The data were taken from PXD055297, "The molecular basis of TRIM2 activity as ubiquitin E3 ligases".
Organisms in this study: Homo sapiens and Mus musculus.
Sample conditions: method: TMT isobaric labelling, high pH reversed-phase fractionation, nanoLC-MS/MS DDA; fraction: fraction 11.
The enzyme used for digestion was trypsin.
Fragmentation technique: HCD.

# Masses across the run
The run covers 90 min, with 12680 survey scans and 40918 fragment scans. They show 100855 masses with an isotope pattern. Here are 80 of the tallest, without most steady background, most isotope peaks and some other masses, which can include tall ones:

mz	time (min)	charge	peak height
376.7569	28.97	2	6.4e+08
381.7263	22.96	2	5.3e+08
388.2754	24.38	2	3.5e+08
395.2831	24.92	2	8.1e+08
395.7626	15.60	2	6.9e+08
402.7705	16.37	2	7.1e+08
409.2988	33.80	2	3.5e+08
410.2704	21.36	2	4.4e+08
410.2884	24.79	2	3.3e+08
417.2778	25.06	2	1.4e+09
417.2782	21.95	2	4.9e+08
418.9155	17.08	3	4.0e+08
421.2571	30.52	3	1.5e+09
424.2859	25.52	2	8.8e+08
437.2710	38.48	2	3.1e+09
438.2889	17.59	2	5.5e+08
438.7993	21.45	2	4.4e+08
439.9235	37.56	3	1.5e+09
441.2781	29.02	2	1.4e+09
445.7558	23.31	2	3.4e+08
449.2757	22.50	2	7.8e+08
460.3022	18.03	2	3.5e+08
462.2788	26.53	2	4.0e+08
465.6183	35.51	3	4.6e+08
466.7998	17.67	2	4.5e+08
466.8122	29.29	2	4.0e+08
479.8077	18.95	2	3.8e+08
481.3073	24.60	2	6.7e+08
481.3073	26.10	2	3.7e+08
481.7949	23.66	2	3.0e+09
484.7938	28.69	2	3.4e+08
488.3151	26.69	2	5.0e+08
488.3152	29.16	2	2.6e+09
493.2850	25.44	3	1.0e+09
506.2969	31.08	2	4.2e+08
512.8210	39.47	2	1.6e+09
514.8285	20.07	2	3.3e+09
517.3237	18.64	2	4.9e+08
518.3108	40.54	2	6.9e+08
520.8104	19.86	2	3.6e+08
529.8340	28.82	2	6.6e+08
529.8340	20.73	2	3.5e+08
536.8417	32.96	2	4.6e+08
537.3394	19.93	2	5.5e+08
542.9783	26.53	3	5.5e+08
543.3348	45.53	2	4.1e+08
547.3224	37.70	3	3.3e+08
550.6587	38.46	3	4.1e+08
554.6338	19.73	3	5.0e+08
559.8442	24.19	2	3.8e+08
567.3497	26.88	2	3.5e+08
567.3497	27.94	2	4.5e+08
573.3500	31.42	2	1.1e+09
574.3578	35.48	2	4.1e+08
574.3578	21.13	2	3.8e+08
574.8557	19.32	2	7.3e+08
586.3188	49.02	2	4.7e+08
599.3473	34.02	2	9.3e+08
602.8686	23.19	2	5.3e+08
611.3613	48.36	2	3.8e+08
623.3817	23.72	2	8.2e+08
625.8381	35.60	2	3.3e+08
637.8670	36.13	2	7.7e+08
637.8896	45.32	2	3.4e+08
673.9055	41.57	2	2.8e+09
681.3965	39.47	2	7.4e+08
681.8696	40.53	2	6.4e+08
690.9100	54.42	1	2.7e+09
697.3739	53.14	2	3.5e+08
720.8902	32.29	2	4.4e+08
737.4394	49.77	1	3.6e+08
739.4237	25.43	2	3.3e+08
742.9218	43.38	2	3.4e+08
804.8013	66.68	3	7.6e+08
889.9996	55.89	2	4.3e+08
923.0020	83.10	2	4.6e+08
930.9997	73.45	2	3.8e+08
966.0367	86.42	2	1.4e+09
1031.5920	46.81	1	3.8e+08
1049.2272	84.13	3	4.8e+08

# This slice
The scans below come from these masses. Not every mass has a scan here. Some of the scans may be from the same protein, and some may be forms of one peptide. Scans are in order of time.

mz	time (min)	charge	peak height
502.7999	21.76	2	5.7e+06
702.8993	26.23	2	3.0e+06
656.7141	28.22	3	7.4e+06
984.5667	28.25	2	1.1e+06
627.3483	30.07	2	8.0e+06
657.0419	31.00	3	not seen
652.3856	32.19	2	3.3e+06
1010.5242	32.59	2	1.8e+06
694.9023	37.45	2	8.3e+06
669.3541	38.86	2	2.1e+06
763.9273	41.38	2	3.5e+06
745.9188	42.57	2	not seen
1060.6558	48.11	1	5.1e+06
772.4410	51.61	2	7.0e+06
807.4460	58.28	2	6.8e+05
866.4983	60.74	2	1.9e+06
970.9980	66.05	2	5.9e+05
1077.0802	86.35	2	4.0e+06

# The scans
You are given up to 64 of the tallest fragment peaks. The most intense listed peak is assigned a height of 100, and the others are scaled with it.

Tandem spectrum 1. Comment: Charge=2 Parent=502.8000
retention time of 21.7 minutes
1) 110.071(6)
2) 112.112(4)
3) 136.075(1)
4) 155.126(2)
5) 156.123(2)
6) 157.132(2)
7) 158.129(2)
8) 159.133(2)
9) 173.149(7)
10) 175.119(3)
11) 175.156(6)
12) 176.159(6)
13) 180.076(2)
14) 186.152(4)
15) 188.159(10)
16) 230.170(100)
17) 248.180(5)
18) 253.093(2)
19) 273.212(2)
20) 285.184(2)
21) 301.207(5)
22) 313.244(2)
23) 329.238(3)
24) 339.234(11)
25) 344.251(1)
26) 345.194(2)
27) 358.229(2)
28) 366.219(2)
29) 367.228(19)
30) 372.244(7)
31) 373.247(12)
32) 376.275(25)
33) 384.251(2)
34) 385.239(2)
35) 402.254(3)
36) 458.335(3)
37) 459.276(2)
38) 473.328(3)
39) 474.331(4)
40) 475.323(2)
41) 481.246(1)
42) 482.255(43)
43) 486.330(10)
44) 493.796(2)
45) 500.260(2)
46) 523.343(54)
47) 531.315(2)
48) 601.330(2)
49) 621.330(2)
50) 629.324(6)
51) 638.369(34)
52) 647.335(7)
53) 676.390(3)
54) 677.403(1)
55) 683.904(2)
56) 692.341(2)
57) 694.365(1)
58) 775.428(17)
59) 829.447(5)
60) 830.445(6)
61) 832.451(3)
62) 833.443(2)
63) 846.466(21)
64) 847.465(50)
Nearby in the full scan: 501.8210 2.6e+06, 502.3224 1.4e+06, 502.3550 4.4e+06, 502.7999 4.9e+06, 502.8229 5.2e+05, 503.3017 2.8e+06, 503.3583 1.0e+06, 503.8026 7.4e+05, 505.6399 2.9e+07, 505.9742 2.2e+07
Peak identities: no assignments
Assignment: unassigned

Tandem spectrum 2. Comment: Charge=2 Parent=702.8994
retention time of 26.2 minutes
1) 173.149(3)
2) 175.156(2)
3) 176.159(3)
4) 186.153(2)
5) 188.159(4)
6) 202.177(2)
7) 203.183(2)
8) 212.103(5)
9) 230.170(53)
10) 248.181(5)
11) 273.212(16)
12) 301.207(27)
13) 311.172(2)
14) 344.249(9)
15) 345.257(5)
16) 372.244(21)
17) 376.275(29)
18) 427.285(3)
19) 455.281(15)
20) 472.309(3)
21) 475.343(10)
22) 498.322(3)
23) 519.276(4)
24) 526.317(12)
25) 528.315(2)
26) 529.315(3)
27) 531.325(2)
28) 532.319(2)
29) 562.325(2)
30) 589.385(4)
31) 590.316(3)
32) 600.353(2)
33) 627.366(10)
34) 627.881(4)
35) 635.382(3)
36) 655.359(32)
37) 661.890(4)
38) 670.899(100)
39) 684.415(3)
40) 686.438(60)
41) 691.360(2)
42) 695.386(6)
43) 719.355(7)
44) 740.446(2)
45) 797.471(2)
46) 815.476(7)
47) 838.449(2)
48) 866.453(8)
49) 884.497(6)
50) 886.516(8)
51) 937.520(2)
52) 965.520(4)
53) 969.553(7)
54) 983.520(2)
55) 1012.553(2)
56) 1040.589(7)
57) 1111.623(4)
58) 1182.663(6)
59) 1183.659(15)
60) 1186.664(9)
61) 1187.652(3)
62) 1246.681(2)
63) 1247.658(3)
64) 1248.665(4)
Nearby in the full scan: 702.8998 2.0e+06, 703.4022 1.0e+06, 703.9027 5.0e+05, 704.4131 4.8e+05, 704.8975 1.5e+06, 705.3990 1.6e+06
Peak identities:
230.170  cleaved tag
273.212  a1
301.207  b1
311.172  int. PNV
344.249  a2
372.244  b2
376.275  y1
455.281  b3-CH4SO
475.343  y2
519.276  b3
526.317  b4-CH4SO
589.385  y3
590.316  b4
655.359  b5-CH4SO
670.899  prec-CH4SO 2+
686.438  y4
691.360  a5
719.355  b5
797.471  y5-H2O
815.476  y5
866.453  b7-CH4SO
886.516  y6
965.520  b8-CH4SO
969.553  y7-CH4SO
1040.589  y8-CH4SO
Assignment: (tmt)-AAM(ox)AEPNVK(tmt)
Confidence: 99%

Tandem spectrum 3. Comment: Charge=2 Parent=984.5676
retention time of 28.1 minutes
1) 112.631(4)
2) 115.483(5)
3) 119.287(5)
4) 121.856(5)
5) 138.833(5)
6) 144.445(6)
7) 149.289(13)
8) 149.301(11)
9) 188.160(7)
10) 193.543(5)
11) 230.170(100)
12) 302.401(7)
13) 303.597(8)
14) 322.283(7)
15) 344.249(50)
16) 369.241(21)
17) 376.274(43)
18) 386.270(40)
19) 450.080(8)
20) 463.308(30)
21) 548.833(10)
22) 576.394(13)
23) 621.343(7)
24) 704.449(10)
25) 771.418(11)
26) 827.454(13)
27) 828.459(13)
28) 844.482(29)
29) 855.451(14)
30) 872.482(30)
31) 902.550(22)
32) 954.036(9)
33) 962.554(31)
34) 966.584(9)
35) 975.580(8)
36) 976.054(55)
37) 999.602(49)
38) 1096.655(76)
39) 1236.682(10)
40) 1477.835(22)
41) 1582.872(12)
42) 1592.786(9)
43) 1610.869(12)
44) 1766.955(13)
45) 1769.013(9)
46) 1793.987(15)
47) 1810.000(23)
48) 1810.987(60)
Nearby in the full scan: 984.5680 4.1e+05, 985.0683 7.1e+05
Peak identities:
230.170  cleaved tag
376.274  y1
386.270  b1
463.308  y2
548.833  y8 2+
576.394  y3
704.449  y4
844.482  a6
855.451  b6-NH3
872.482  b6
902.550  y6
976.054  prec-NH3 2+
999.602  y7
1096.655  y8
1582.872  y13
Assignment: (tmt)-RPSNSTPPPTQLSK(tmt)
Confidence: 99%

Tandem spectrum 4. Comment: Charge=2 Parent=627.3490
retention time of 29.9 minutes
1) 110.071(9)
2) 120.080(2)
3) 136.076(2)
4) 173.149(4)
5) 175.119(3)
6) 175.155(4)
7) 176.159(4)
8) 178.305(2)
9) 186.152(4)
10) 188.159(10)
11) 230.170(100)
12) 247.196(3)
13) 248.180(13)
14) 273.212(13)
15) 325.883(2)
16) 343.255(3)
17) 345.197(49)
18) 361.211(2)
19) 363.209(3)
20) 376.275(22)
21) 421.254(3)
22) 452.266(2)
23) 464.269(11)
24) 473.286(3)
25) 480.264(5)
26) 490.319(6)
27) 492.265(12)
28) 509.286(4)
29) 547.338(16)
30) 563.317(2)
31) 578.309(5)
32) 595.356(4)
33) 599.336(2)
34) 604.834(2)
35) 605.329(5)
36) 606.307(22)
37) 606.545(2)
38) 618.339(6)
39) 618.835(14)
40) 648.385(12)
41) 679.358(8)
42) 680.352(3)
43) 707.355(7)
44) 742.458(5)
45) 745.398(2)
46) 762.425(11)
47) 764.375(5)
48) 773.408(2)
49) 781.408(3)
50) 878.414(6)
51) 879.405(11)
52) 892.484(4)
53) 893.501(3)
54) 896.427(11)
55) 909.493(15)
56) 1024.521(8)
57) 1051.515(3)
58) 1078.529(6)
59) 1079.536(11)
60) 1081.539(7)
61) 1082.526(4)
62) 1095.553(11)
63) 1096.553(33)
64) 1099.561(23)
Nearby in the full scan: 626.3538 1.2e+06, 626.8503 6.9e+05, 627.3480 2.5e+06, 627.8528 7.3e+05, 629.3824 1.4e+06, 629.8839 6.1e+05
Peak identities:
120.080  immonium F
230.170  cleaved tag
345.197  b1
376.275  y1
464.269  a2
473.286  y2-NH3
490.319  y2
492.265  b2
547.338  y3
578.309  a3
606.307  b3
618.339  prec-H2O 2+
618.835  prec-NH3 2+
648.385  y4
679.358  a4
707.355  b4
745.398  y5-NH3
762.425  y5
764.375  b5
878.414  b6
909.493  y6
Assignment: (tmt)-DFNTGNK(tmt)
Confidence: 99%

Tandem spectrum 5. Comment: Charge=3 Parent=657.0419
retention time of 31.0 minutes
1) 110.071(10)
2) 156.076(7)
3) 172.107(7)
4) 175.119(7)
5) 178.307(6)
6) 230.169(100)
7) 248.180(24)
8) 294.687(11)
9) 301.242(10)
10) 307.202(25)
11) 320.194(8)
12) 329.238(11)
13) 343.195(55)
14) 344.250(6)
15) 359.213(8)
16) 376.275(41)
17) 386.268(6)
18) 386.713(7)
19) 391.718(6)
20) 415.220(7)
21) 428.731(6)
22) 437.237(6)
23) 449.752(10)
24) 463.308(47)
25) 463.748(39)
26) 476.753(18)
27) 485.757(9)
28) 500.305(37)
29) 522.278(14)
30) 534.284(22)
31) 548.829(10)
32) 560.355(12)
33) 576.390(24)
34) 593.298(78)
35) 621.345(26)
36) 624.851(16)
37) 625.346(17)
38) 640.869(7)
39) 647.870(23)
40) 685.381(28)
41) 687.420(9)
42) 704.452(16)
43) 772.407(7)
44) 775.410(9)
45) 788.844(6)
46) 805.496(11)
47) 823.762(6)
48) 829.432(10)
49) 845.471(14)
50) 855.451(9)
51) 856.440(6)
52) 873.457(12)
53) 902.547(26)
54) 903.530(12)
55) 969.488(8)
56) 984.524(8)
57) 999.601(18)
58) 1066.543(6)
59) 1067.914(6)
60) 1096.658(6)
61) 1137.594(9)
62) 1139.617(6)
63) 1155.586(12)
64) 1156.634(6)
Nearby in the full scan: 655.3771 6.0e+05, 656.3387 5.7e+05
Relative to scan 3, the neutral mass is about 0.98 Da heavier. Recurring here: scan 3's y1, y2, y3, y4, y6, y7, y8 and y8 2+. Moved by the same mass: scan 3's b6 to 873.457.
Peak identities:
230.169  cleaved tag
343.195  b4 2+
376.275  y1
386.268  b1
386.713  b5 2+
437.237  b6 2+
463.308  y2
476.753  b7-H2O 2+
485.757  b7 2+
500.305  y7 2+
534.284  b8 2+
548.829  y8 2+
576.390  y3
685.381  b4
687.420  y4-NH3
704.452  y4
772.407  b5
805.496  y5
845.471  a6
855.451  b6-H2O
856.440  b6-NH3
873.457  b6
902.547  y6
999.601  y7
1096.658  y8
Assignment: (tmt)-RPSN(deam)STPPPTQLSK(tmt)
Confidence: 98%

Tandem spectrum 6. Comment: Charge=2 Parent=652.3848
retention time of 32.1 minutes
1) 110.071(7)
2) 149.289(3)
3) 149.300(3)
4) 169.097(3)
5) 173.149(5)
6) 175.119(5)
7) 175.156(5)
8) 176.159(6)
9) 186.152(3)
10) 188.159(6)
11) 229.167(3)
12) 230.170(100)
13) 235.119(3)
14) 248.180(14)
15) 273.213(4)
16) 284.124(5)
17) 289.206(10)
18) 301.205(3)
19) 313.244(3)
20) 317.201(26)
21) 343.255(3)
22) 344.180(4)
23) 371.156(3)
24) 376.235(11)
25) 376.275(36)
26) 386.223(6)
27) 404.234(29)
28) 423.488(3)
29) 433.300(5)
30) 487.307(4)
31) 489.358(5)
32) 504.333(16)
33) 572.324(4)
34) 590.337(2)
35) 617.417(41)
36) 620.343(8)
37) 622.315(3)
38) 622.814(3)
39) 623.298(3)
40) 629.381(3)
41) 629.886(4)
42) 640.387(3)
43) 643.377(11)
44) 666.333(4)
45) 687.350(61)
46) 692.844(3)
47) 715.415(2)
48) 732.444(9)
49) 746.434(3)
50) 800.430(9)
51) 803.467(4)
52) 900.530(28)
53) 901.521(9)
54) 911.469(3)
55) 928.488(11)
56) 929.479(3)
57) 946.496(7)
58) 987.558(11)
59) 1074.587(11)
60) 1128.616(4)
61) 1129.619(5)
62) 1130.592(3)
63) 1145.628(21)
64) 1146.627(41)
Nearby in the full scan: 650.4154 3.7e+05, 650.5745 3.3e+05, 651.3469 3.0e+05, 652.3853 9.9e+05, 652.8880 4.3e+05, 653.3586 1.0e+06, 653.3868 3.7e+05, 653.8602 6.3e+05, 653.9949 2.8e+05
Peak identities:
169.097  int. PA
230.170  cleaved tag
284.124  int. PAD
289.206  a1
317.201  b1
371.156  int. SPAD
376.235  a2
376.275  y1
386.223  b2-H2O
404.234  b2
487.307  y2-NH3
504.333  y2
572.324  b4
617.417  y3
643.377  prec-H2O 2+
687.350  b5
715.415  y4-NH3
732.444  y4
800.430  b6
900.530  y6
911.469  b7-NH3
928.488  b7
987.558  y7
Assignment: (tmt)-SSPADLQK(tmt)
Confidence: 99%

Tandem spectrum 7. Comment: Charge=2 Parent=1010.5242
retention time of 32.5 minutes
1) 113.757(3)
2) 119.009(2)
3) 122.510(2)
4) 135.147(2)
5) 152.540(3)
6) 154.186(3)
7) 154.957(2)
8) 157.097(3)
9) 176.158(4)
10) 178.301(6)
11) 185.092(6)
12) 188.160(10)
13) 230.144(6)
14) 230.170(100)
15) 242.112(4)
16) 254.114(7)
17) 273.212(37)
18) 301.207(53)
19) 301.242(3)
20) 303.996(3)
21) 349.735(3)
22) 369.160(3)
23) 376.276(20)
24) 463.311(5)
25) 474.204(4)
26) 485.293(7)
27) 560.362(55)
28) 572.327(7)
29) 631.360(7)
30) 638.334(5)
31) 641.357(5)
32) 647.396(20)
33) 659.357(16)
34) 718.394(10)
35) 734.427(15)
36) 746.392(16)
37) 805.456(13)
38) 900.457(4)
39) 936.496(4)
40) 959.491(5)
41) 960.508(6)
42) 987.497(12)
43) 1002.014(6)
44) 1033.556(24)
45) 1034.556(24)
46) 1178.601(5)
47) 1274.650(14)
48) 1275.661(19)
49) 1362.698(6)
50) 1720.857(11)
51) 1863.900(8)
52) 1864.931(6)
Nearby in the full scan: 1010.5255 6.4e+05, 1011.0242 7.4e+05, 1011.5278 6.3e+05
Peak identities:
157.097  int. PS-CO
185.092  int. PS
230.170  cleaved tag
242.112  int. SPG
273.212  a1
301.207  b1
376.276  y1
463.311  y2
474.204  int. PMASS
485.293  b3
560.362  y3
572.327  b4
631.360  a5
641.357  b5-H2O
647.396  y4
659.357  b5
718.394  a6
734.427  y5
746.392  b6
805.456  y6
900.457  b8
936.496  y7
987.497  b9
1002.014  prec-NH3 2+
1033.556  y8
1034.556  y8 isotope
1274.650  y11
1275.661  y11 isotope
Assignment: (tmt)-APSSSSPGSPMASSPSK(tmt)
Confidence: 99%

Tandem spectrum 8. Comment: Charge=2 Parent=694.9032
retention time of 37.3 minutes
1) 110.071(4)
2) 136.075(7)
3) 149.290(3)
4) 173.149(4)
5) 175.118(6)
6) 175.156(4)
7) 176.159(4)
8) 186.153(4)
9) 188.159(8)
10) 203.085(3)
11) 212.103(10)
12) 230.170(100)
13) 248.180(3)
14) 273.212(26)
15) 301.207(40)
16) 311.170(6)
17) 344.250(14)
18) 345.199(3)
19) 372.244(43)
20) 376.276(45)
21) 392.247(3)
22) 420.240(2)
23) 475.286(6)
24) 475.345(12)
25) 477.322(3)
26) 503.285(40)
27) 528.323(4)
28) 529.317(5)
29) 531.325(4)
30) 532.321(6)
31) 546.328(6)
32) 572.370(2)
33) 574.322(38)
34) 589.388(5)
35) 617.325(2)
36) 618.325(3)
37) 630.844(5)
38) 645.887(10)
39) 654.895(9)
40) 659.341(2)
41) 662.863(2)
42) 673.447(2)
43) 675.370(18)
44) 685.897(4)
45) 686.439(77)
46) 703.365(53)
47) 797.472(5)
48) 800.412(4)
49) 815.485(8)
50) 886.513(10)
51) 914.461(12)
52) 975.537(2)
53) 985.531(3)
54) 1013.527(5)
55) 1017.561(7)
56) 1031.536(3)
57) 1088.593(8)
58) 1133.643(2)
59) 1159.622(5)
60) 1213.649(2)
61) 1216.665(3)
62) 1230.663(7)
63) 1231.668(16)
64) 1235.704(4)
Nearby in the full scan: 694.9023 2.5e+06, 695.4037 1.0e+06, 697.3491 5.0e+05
Relative to scan 2, the neutral mass is about 15.99 Da lighter. Shared peaks include scan 2's b1, b2, y1, y2, y3, y4, y5 and y6. Moved by the same mass: scan 2's b3 to 503.285, b4 to 574.322, b5 to 703.365.
Peak identities:
203.085  int. AM
212.103  int. PN
230.170  cleaved tag
273.212  a1
301.207  b1
311.170  int. PNV
344.250  a2
372.244  b2
376.276  y1
475.286  a3
475.345  y2
503.285  b3
546.328  a4
574.322  b4
589.388  y3
675.370  a5
685.897  prec-H2O 2+
686.439  y4
703.365  b5
797.472  y5-H2O
800.412  b6
815.485  y5
886.513  y6
914.461  b7
985.531  a8
1013.527  b8
1017.561  y7
1088.593  y8
Assignment: (tmt)-AAMAEPNVK(tmt)
Confidence: 99%

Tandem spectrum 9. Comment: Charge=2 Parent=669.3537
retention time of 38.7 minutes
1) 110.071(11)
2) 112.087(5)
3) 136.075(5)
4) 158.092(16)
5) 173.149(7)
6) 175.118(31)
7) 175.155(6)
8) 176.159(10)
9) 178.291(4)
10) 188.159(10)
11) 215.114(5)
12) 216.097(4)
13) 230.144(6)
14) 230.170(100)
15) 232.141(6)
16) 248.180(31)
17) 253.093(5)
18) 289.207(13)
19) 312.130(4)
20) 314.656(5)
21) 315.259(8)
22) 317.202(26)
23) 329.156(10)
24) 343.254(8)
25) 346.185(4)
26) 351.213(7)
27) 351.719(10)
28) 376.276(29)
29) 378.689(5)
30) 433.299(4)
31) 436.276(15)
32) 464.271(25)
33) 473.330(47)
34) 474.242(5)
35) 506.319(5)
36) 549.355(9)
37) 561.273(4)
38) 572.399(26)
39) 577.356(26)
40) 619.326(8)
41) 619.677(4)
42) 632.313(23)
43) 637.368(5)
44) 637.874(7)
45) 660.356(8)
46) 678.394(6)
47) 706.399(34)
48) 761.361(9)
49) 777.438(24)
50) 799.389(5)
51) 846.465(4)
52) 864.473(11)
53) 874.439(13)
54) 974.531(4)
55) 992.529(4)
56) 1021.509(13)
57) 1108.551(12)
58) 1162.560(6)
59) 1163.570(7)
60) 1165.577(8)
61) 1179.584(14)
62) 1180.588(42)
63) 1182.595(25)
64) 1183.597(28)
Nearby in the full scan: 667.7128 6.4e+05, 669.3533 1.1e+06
Peak identities:
112.087  immonium R-NH3
158.092  y1-NH3
175.118  y1
215.114  y2-NH3
230.170  cleaved tag
232.141  y2
289.207  a1
317.202  b1
329.156  y3-NH3
346.185  y3
436.276  a2
464.271  b2
474.242  y4
549.355  a3
561.273  y5
577.356  b3
632.313  y6
660.356  prec-H2O 2+
706.399  b4
761.361  y7
777.438  b5
846.465  b6-H2O
864.473  b6
874.439  y8
992.529  b7
1021.509  y9
Assignment: (tmt)-SFLEASQNGR
Confidence: 99%

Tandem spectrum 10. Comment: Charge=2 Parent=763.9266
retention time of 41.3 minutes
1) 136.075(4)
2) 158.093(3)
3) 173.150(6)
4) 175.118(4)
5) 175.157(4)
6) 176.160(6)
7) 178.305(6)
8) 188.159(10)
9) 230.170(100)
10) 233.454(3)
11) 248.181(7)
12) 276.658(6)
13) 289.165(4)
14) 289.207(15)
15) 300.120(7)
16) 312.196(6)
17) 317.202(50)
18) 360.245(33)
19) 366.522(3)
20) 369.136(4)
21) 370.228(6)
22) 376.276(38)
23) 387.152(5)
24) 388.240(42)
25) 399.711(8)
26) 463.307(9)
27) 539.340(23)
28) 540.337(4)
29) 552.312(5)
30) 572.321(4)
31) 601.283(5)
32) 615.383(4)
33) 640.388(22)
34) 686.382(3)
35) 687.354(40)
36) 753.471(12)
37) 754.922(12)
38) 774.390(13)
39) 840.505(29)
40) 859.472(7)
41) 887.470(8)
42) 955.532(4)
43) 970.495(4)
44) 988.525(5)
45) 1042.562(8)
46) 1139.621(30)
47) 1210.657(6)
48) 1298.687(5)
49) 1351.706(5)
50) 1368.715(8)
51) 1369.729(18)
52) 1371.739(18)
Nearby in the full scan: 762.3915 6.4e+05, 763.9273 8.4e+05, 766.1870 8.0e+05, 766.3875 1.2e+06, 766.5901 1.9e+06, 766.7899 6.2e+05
Peak identities:
136.075  immonium Y
230.170  cleaved tag
289.207  a1
300.120  int. PSD
317.202  b1
360.245  a2
370.228  b2-H2O
376.276  y1
387.152  int. PSDS
388.240  b2
539.340  y2
572.321  b4
601.283  int. PSDSLT
640.388  y3
687.354  b5
753.471  y4
754.922  prec-H2O 2+
774.390  b6
840.505  y5
859.472  a7
887.470  b7
955.532  y6
988.525  b8
1042.562  y7
1139.621  y8
1210.657  y9
Assignment: (tmt)-SAPSDSLTYK(tmt)
Confidence: 99%

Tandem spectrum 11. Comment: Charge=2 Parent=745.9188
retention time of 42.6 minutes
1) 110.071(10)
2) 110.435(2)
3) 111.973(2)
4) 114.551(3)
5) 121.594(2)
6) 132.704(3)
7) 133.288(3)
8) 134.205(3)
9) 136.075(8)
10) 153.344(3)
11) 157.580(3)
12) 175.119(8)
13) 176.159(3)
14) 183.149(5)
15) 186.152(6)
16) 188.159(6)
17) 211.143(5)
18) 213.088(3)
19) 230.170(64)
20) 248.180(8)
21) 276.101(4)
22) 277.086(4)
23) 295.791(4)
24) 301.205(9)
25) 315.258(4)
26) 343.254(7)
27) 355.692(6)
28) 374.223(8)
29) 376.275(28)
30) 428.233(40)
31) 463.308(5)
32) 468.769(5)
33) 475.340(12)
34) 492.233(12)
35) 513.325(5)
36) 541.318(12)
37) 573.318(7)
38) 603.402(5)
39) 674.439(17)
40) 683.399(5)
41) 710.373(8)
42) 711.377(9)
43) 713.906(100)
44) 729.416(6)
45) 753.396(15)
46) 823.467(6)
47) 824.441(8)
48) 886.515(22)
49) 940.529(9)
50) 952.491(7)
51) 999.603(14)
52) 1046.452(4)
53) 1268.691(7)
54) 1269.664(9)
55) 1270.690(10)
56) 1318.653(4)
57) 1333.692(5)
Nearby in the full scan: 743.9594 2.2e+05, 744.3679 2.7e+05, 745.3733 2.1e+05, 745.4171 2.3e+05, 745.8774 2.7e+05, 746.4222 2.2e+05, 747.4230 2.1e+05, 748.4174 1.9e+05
Peak identities:
230.170  cleaved tag
376.275  y1
428.233  b2-CH4SO
475.340  y2
492.233  b2
541.318  b3-CH4SO
603.402  y3
674.439  y4
753.396  b5-CH4SO
886.515  y6
952.491  b7-CH4SO
999.603  y7
Assignment: (tmt)-M(ox)DLPDAQVK(tmt)
Confidence: 99%

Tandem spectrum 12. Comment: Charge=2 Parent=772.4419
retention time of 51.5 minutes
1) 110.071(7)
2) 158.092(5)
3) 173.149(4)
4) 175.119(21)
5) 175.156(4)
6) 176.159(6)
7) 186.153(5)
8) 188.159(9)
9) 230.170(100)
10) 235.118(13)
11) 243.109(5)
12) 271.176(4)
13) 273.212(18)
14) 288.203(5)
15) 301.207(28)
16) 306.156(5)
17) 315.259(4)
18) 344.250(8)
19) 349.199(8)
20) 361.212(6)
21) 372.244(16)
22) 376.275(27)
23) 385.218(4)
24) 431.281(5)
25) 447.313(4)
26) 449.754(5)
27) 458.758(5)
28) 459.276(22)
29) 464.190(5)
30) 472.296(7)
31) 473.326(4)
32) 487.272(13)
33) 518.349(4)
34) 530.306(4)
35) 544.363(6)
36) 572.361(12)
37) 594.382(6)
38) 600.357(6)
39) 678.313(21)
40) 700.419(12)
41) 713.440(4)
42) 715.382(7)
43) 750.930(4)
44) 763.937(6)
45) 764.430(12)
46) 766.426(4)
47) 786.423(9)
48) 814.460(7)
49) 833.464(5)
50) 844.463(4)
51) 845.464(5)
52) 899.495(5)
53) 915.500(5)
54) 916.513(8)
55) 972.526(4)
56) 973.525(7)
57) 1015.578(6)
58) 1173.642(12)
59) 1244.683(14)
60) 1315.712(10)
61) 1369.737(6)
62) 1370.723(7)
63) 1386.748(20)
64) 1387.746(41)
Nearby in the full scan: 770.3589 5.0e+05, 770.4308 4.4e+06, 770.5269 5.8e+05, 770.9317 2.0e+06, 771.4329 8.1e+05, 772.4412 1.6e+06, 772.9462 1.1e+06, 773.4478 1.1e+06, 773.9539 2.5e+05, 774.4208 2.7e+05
Peak identities:
158.092  y1-NH3
175.119  y1
230.170  cleaved tag
271.176  y2-NH3
273.212  a1
288.203  y2
301.207  b1
344.250  a2
372.244  b2
385.218  y3-NH3
431.281  a3
459.276  b3
530.306  y4
544.363  a4
572.361  b4
700.419  b5
814.460  b6
844.463  y7
972.526  y8
Assignment: (tmt)-AASIQNTVQNLR
Confidence: 99%

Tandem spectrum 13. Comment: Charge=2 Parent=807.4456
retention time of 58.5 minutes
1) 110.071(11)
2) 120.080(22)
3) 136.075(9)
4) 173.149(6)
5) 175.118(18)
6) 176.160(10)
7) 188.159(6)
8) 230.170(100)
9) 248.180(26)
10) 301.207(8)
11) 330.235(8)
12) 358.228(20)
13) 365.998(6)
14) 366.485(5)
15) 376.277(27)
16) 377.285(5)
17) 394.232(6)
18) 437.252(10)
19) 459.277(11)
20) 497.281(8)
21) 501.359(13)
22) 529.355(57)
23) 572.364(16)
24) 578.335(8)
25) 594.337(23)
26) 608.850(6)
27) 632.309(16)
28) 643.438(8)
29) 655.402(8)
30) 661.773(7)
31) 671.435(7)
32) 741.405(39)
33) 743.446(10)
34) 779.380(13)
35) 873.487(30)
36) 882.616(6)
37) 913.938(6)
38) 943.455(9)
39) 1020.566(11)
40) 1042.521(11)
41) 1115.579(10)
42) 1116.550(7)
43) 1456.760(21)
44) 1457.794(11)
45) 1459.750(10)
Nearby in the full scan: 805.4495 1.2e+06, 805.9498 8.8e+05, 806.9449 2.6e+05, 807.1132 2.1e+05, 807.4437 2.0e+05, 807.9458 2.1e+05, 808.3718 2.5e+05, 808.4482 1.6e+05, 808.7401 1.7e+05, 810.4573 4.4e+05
Peak identities:
120.080  immonium F
175.118  y1
230.170  cleaved tag
330.235  a1
358.228  b1
459.277  b2
497.281  y5
572.364  b3
594.337  y6
643.438  a4
671.435  b4
741.405  y7
873.487  b6
943.455  y9
1020.566  b7
1042.521  y10
Assignment: (tmt)-QTLVSDFPPPAGR
Confidence: 99%

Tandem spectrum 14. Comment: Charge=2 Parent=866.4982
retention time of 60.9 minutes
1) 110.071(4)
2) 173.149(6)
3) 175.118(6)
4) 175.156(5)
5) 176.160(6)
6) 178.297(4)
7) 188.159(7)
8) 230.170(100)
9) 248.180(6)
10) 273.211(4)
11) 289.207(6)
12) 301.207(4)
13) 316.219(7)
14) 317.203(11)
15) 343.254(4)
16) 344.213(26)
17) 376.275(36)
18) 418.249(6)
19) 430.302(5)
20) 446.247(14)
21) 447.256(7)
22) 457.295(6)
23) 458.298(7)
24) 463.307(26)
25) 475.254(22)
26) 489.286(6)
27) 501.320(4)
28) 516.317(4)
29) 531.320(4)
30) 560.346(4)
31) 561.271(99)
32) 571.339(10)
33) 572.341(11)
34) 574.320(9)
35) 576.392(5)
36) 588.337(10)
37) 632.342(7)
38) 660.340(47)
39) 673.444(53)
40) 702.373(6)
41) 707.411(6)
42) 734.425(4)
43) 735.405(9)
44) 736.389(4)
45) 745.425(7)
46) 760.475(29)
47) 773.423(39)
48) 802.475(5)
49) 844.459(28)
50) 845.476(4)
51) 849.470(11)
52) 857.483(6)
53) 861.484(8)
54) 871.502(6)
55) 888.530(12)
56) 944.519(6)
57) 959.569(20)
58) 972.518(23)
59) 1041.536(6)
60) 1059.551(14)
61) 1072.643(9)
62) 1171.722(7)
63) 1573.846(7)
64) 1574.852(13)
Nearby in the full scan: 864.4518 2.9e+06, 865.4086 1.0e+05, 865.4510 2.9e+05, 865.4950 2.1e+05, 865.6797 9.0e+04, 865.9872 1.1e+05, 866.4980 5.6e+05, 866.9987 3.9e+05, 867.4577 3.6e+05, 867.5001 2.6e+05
Peak identities:
230.170  cleaved tag
289.207  a1
317.203  b1
376.275  y1
418.249  a2
446.247  b2
463.307  y2
561.271  b3
576.392  y3
632.342  a4
660.340  b4
673.444  y4
745.425  a5
760.475  y5
773.423  b5
844.459  b6
871.502  y6-NH3
888.530  y6
944.519  a7
959.569  y7
972.518  b7
1041.536  b8-H2O
1059.551  b8
1171.722  y9
Assignment: (tmt)-SEDVLAQSPLSK(tmt)
Confidence: 99%

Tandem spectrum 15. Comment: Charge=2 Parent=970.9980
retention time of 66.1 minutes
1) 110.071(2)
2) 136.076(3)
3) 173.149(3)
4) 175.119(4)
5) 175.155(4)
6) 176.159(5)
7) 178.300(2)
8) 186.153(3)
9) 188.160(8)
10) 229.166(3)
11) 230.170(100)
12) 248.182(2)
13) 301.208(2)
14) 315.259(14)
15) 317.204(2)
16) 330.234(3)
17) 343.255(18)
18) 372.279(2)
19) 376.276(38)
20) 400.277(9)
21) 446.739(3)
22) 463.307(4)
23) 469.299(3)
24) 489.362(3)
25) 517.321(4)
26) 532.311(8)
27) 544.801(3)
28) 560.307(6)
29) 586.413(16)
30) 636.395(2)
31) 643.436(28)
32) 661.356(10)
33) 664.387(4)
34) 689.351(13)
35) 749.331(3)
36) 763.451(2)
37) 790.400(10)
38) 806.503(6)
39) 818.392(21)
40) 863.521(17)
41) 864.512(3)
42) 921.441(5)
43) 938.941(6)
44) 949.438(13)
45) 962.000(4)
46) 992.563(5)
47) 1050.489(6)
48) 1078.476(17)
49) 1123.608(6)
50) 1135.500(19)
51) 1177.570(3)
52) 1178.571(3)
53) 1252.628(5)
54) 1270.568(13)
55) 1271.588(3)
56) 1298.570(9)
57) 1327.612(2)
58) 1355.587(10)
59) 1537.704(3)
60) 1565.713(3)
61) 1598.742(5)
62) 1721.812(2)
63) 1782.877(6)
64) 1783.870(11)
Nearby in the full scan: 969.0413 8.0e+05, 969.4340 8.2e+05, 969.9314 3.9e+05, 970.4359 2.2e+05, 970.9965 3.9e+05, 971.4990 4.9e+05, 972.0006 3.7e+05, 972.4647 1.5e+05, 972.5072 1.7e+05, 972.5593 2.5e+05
Peak identities:
136.076  immonium Y
230.170  cleaved tag
315.259  a1
343.255  b1
372.279  a2
376.276  y1
400.277  b2
489.362  y2
532.311  a3
560.307  b3
586.413  y3
643.436  y4
661.356  a4
689.351  b4
790.400  a5
806.503  y5
818.392  b5
863.521  y6
921.441  a6
949.438  b6
962.000  prec-H2O 2+
992.563  y7
1050.489  a7
1078.476  b7
1123.608  y8
1135.500  b8
1270.568  a9
1298.570  b9
1355.587  b10
1565.713  b12
1598.742  y12
Assignment: (tmt)-LGC(cam)EEMEGYGPLK(tmt)
Confidence: 99%

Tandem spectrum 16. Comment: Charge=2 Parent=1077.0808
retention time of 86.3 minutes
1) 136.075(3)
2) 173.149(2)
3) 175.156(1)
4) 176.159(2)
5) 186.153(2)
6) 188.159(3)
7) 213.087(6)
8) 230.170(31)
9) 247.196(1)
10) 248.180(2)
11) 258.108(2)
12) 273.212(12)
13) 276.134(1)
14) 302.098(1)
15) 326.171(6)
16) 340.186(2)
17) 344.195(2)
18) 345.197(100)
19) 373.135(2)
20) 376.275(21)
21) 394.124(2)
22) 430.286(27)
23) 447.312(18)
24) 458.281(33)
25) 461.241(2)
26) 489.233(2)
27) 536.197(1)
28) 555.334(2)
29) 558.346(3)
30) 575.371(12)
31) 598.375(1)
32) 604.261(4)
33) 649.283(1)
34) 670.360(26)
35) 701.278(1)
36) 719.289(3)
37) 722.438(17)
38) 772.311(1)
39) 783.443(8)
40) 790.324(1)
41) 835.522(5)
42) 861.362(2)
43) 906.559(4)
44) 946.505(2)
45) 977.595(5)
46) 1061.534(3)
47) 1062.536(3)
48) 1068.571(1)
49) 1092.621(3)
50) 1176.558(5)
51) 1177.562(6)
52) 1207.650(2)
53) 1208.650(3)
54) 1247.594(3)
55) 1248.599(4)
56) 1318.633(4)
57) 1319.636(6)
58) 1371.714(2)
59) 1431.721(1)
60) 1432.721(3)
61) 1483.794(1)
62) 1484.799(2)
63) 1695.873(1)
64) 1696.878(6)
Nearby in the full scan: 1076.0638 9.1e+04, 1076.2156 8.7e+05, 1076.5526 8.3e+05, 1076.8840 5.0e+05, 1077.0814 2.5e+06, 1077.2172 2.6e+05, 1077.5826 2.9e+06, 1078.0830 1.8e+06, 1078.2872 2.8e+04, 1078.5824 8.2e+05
Peak identities:
136.075  immonium Y
213.087  int. PD
230.170  cleaved tag
258.108  int. DAA
276.134  int. FQ
302.098  int. DDA
326.171  int. IPD
345.197  b1
373.135  int. DDAA
376.275  y1
394.124  int. YDD
430.286  a2
447.312  y2
458.281  b2
489.233  int. PDLY
555.334  b3
558.346  y3-NH3
575.371  y3
604.261  int. PDLYD
670.360  b4
719.289  int. PDLYDD
722.438  y4
783.443  b5
835.522  y5
906.559  y6
946.505  b6
977.595  y7
1061.534  b7
1062.536  b7 isotope
1068.571  prec-NH3 2+
1092.621  y8
1176.558  b8
1177.562  b8 isotope
1207.650  y9
1208.650  y9 isotope
1247.594  b9
1248.599  b9 isotope
1318.633  b10
1431.721  b11
1483.794  y11
1695.873  y13
Assignment: (tmt)-DIPDLYDDAAIFQAK(tmt)
Confidence: 99%

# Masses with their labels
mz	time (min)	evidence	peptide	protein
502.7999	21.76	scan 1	unknown	-
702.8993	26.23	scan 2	(tmt)-AAM(ox)AEPNVK(tmt)	Sqle
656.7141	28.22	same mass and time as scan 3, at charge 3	(tmt)-RPSNSTPPPTQLSK(tmt)	PPP2R5D
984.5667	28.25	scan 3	(tmt)-RPSNSTPPPTQLSK(tmt)	PPP2R5D
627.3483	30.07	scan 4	(tmt)-DFNTGNK(tmt)	Senp7
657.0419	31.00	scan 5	(tmt)-RPSN(deam)STPPPTQLSK(tmt)	PPP2R5D
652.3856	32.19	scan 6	(tmt)-SSPADLQK(tmt)	Senp7
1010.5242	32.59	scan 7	(tmt)-APSSSSPGSPMASSPSK(tmt)	Gbf1
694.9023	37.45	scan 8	(tmt)-AAMAEPNVK(tmt)	Sqle
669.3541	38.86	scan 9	(tmt)-SFLEASQNGR	Sqle
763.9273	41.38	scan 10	(tmt)-SAPSDSLTYK(tmt)	Rab3gap1
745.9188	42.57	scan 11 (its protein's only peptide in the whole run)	(tmt)-M(ox)DLPDAQVK(tmt)	Gtpbp10 (rests on one peptide)
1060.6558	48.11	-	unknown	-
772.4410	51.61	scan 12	(tmt)-AASIQNTVQNLR	Senp7
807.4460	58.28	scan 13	(tmt)-QTLVSDFPPPAGR	Rab3gap1
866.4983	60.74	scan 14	(tmt)-SEDVLAQSPLSK(tmt)	Senp7
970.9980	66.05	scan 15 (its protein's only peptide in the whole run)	(tmt)-LGC(cam)EEMEGYGPLK(tmt)	Pdpk1 (or a close relative) (rests on one peptide)
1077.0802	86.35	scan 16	(tmt)-DIPDLYDDAAIFQAK(tmt)	Sqle

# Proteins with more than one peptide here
- Scans 2, 8, 9 and 16: 3 peptides of Squalene monooxygenase (Sqle, P52019). These scans cover residues 234-242, 373-382 and 435-449 of its 572 residues.
- Scans 4, 6, 12 and 14: 4 peptides of Sentrin-specific protease 7 (Senp7, Q8BUH8). These scans cover residues 24-31, 40-51, 258-264 and 930-941 of its 1037 residues.
- Scans 10 and 13: 2 peptides of Rab3 GTPase-activating protein catalytic subunit (Rab3gap1, Q80UJ7). These scans cover residues 449-458 and 925-937 of its 981 residues.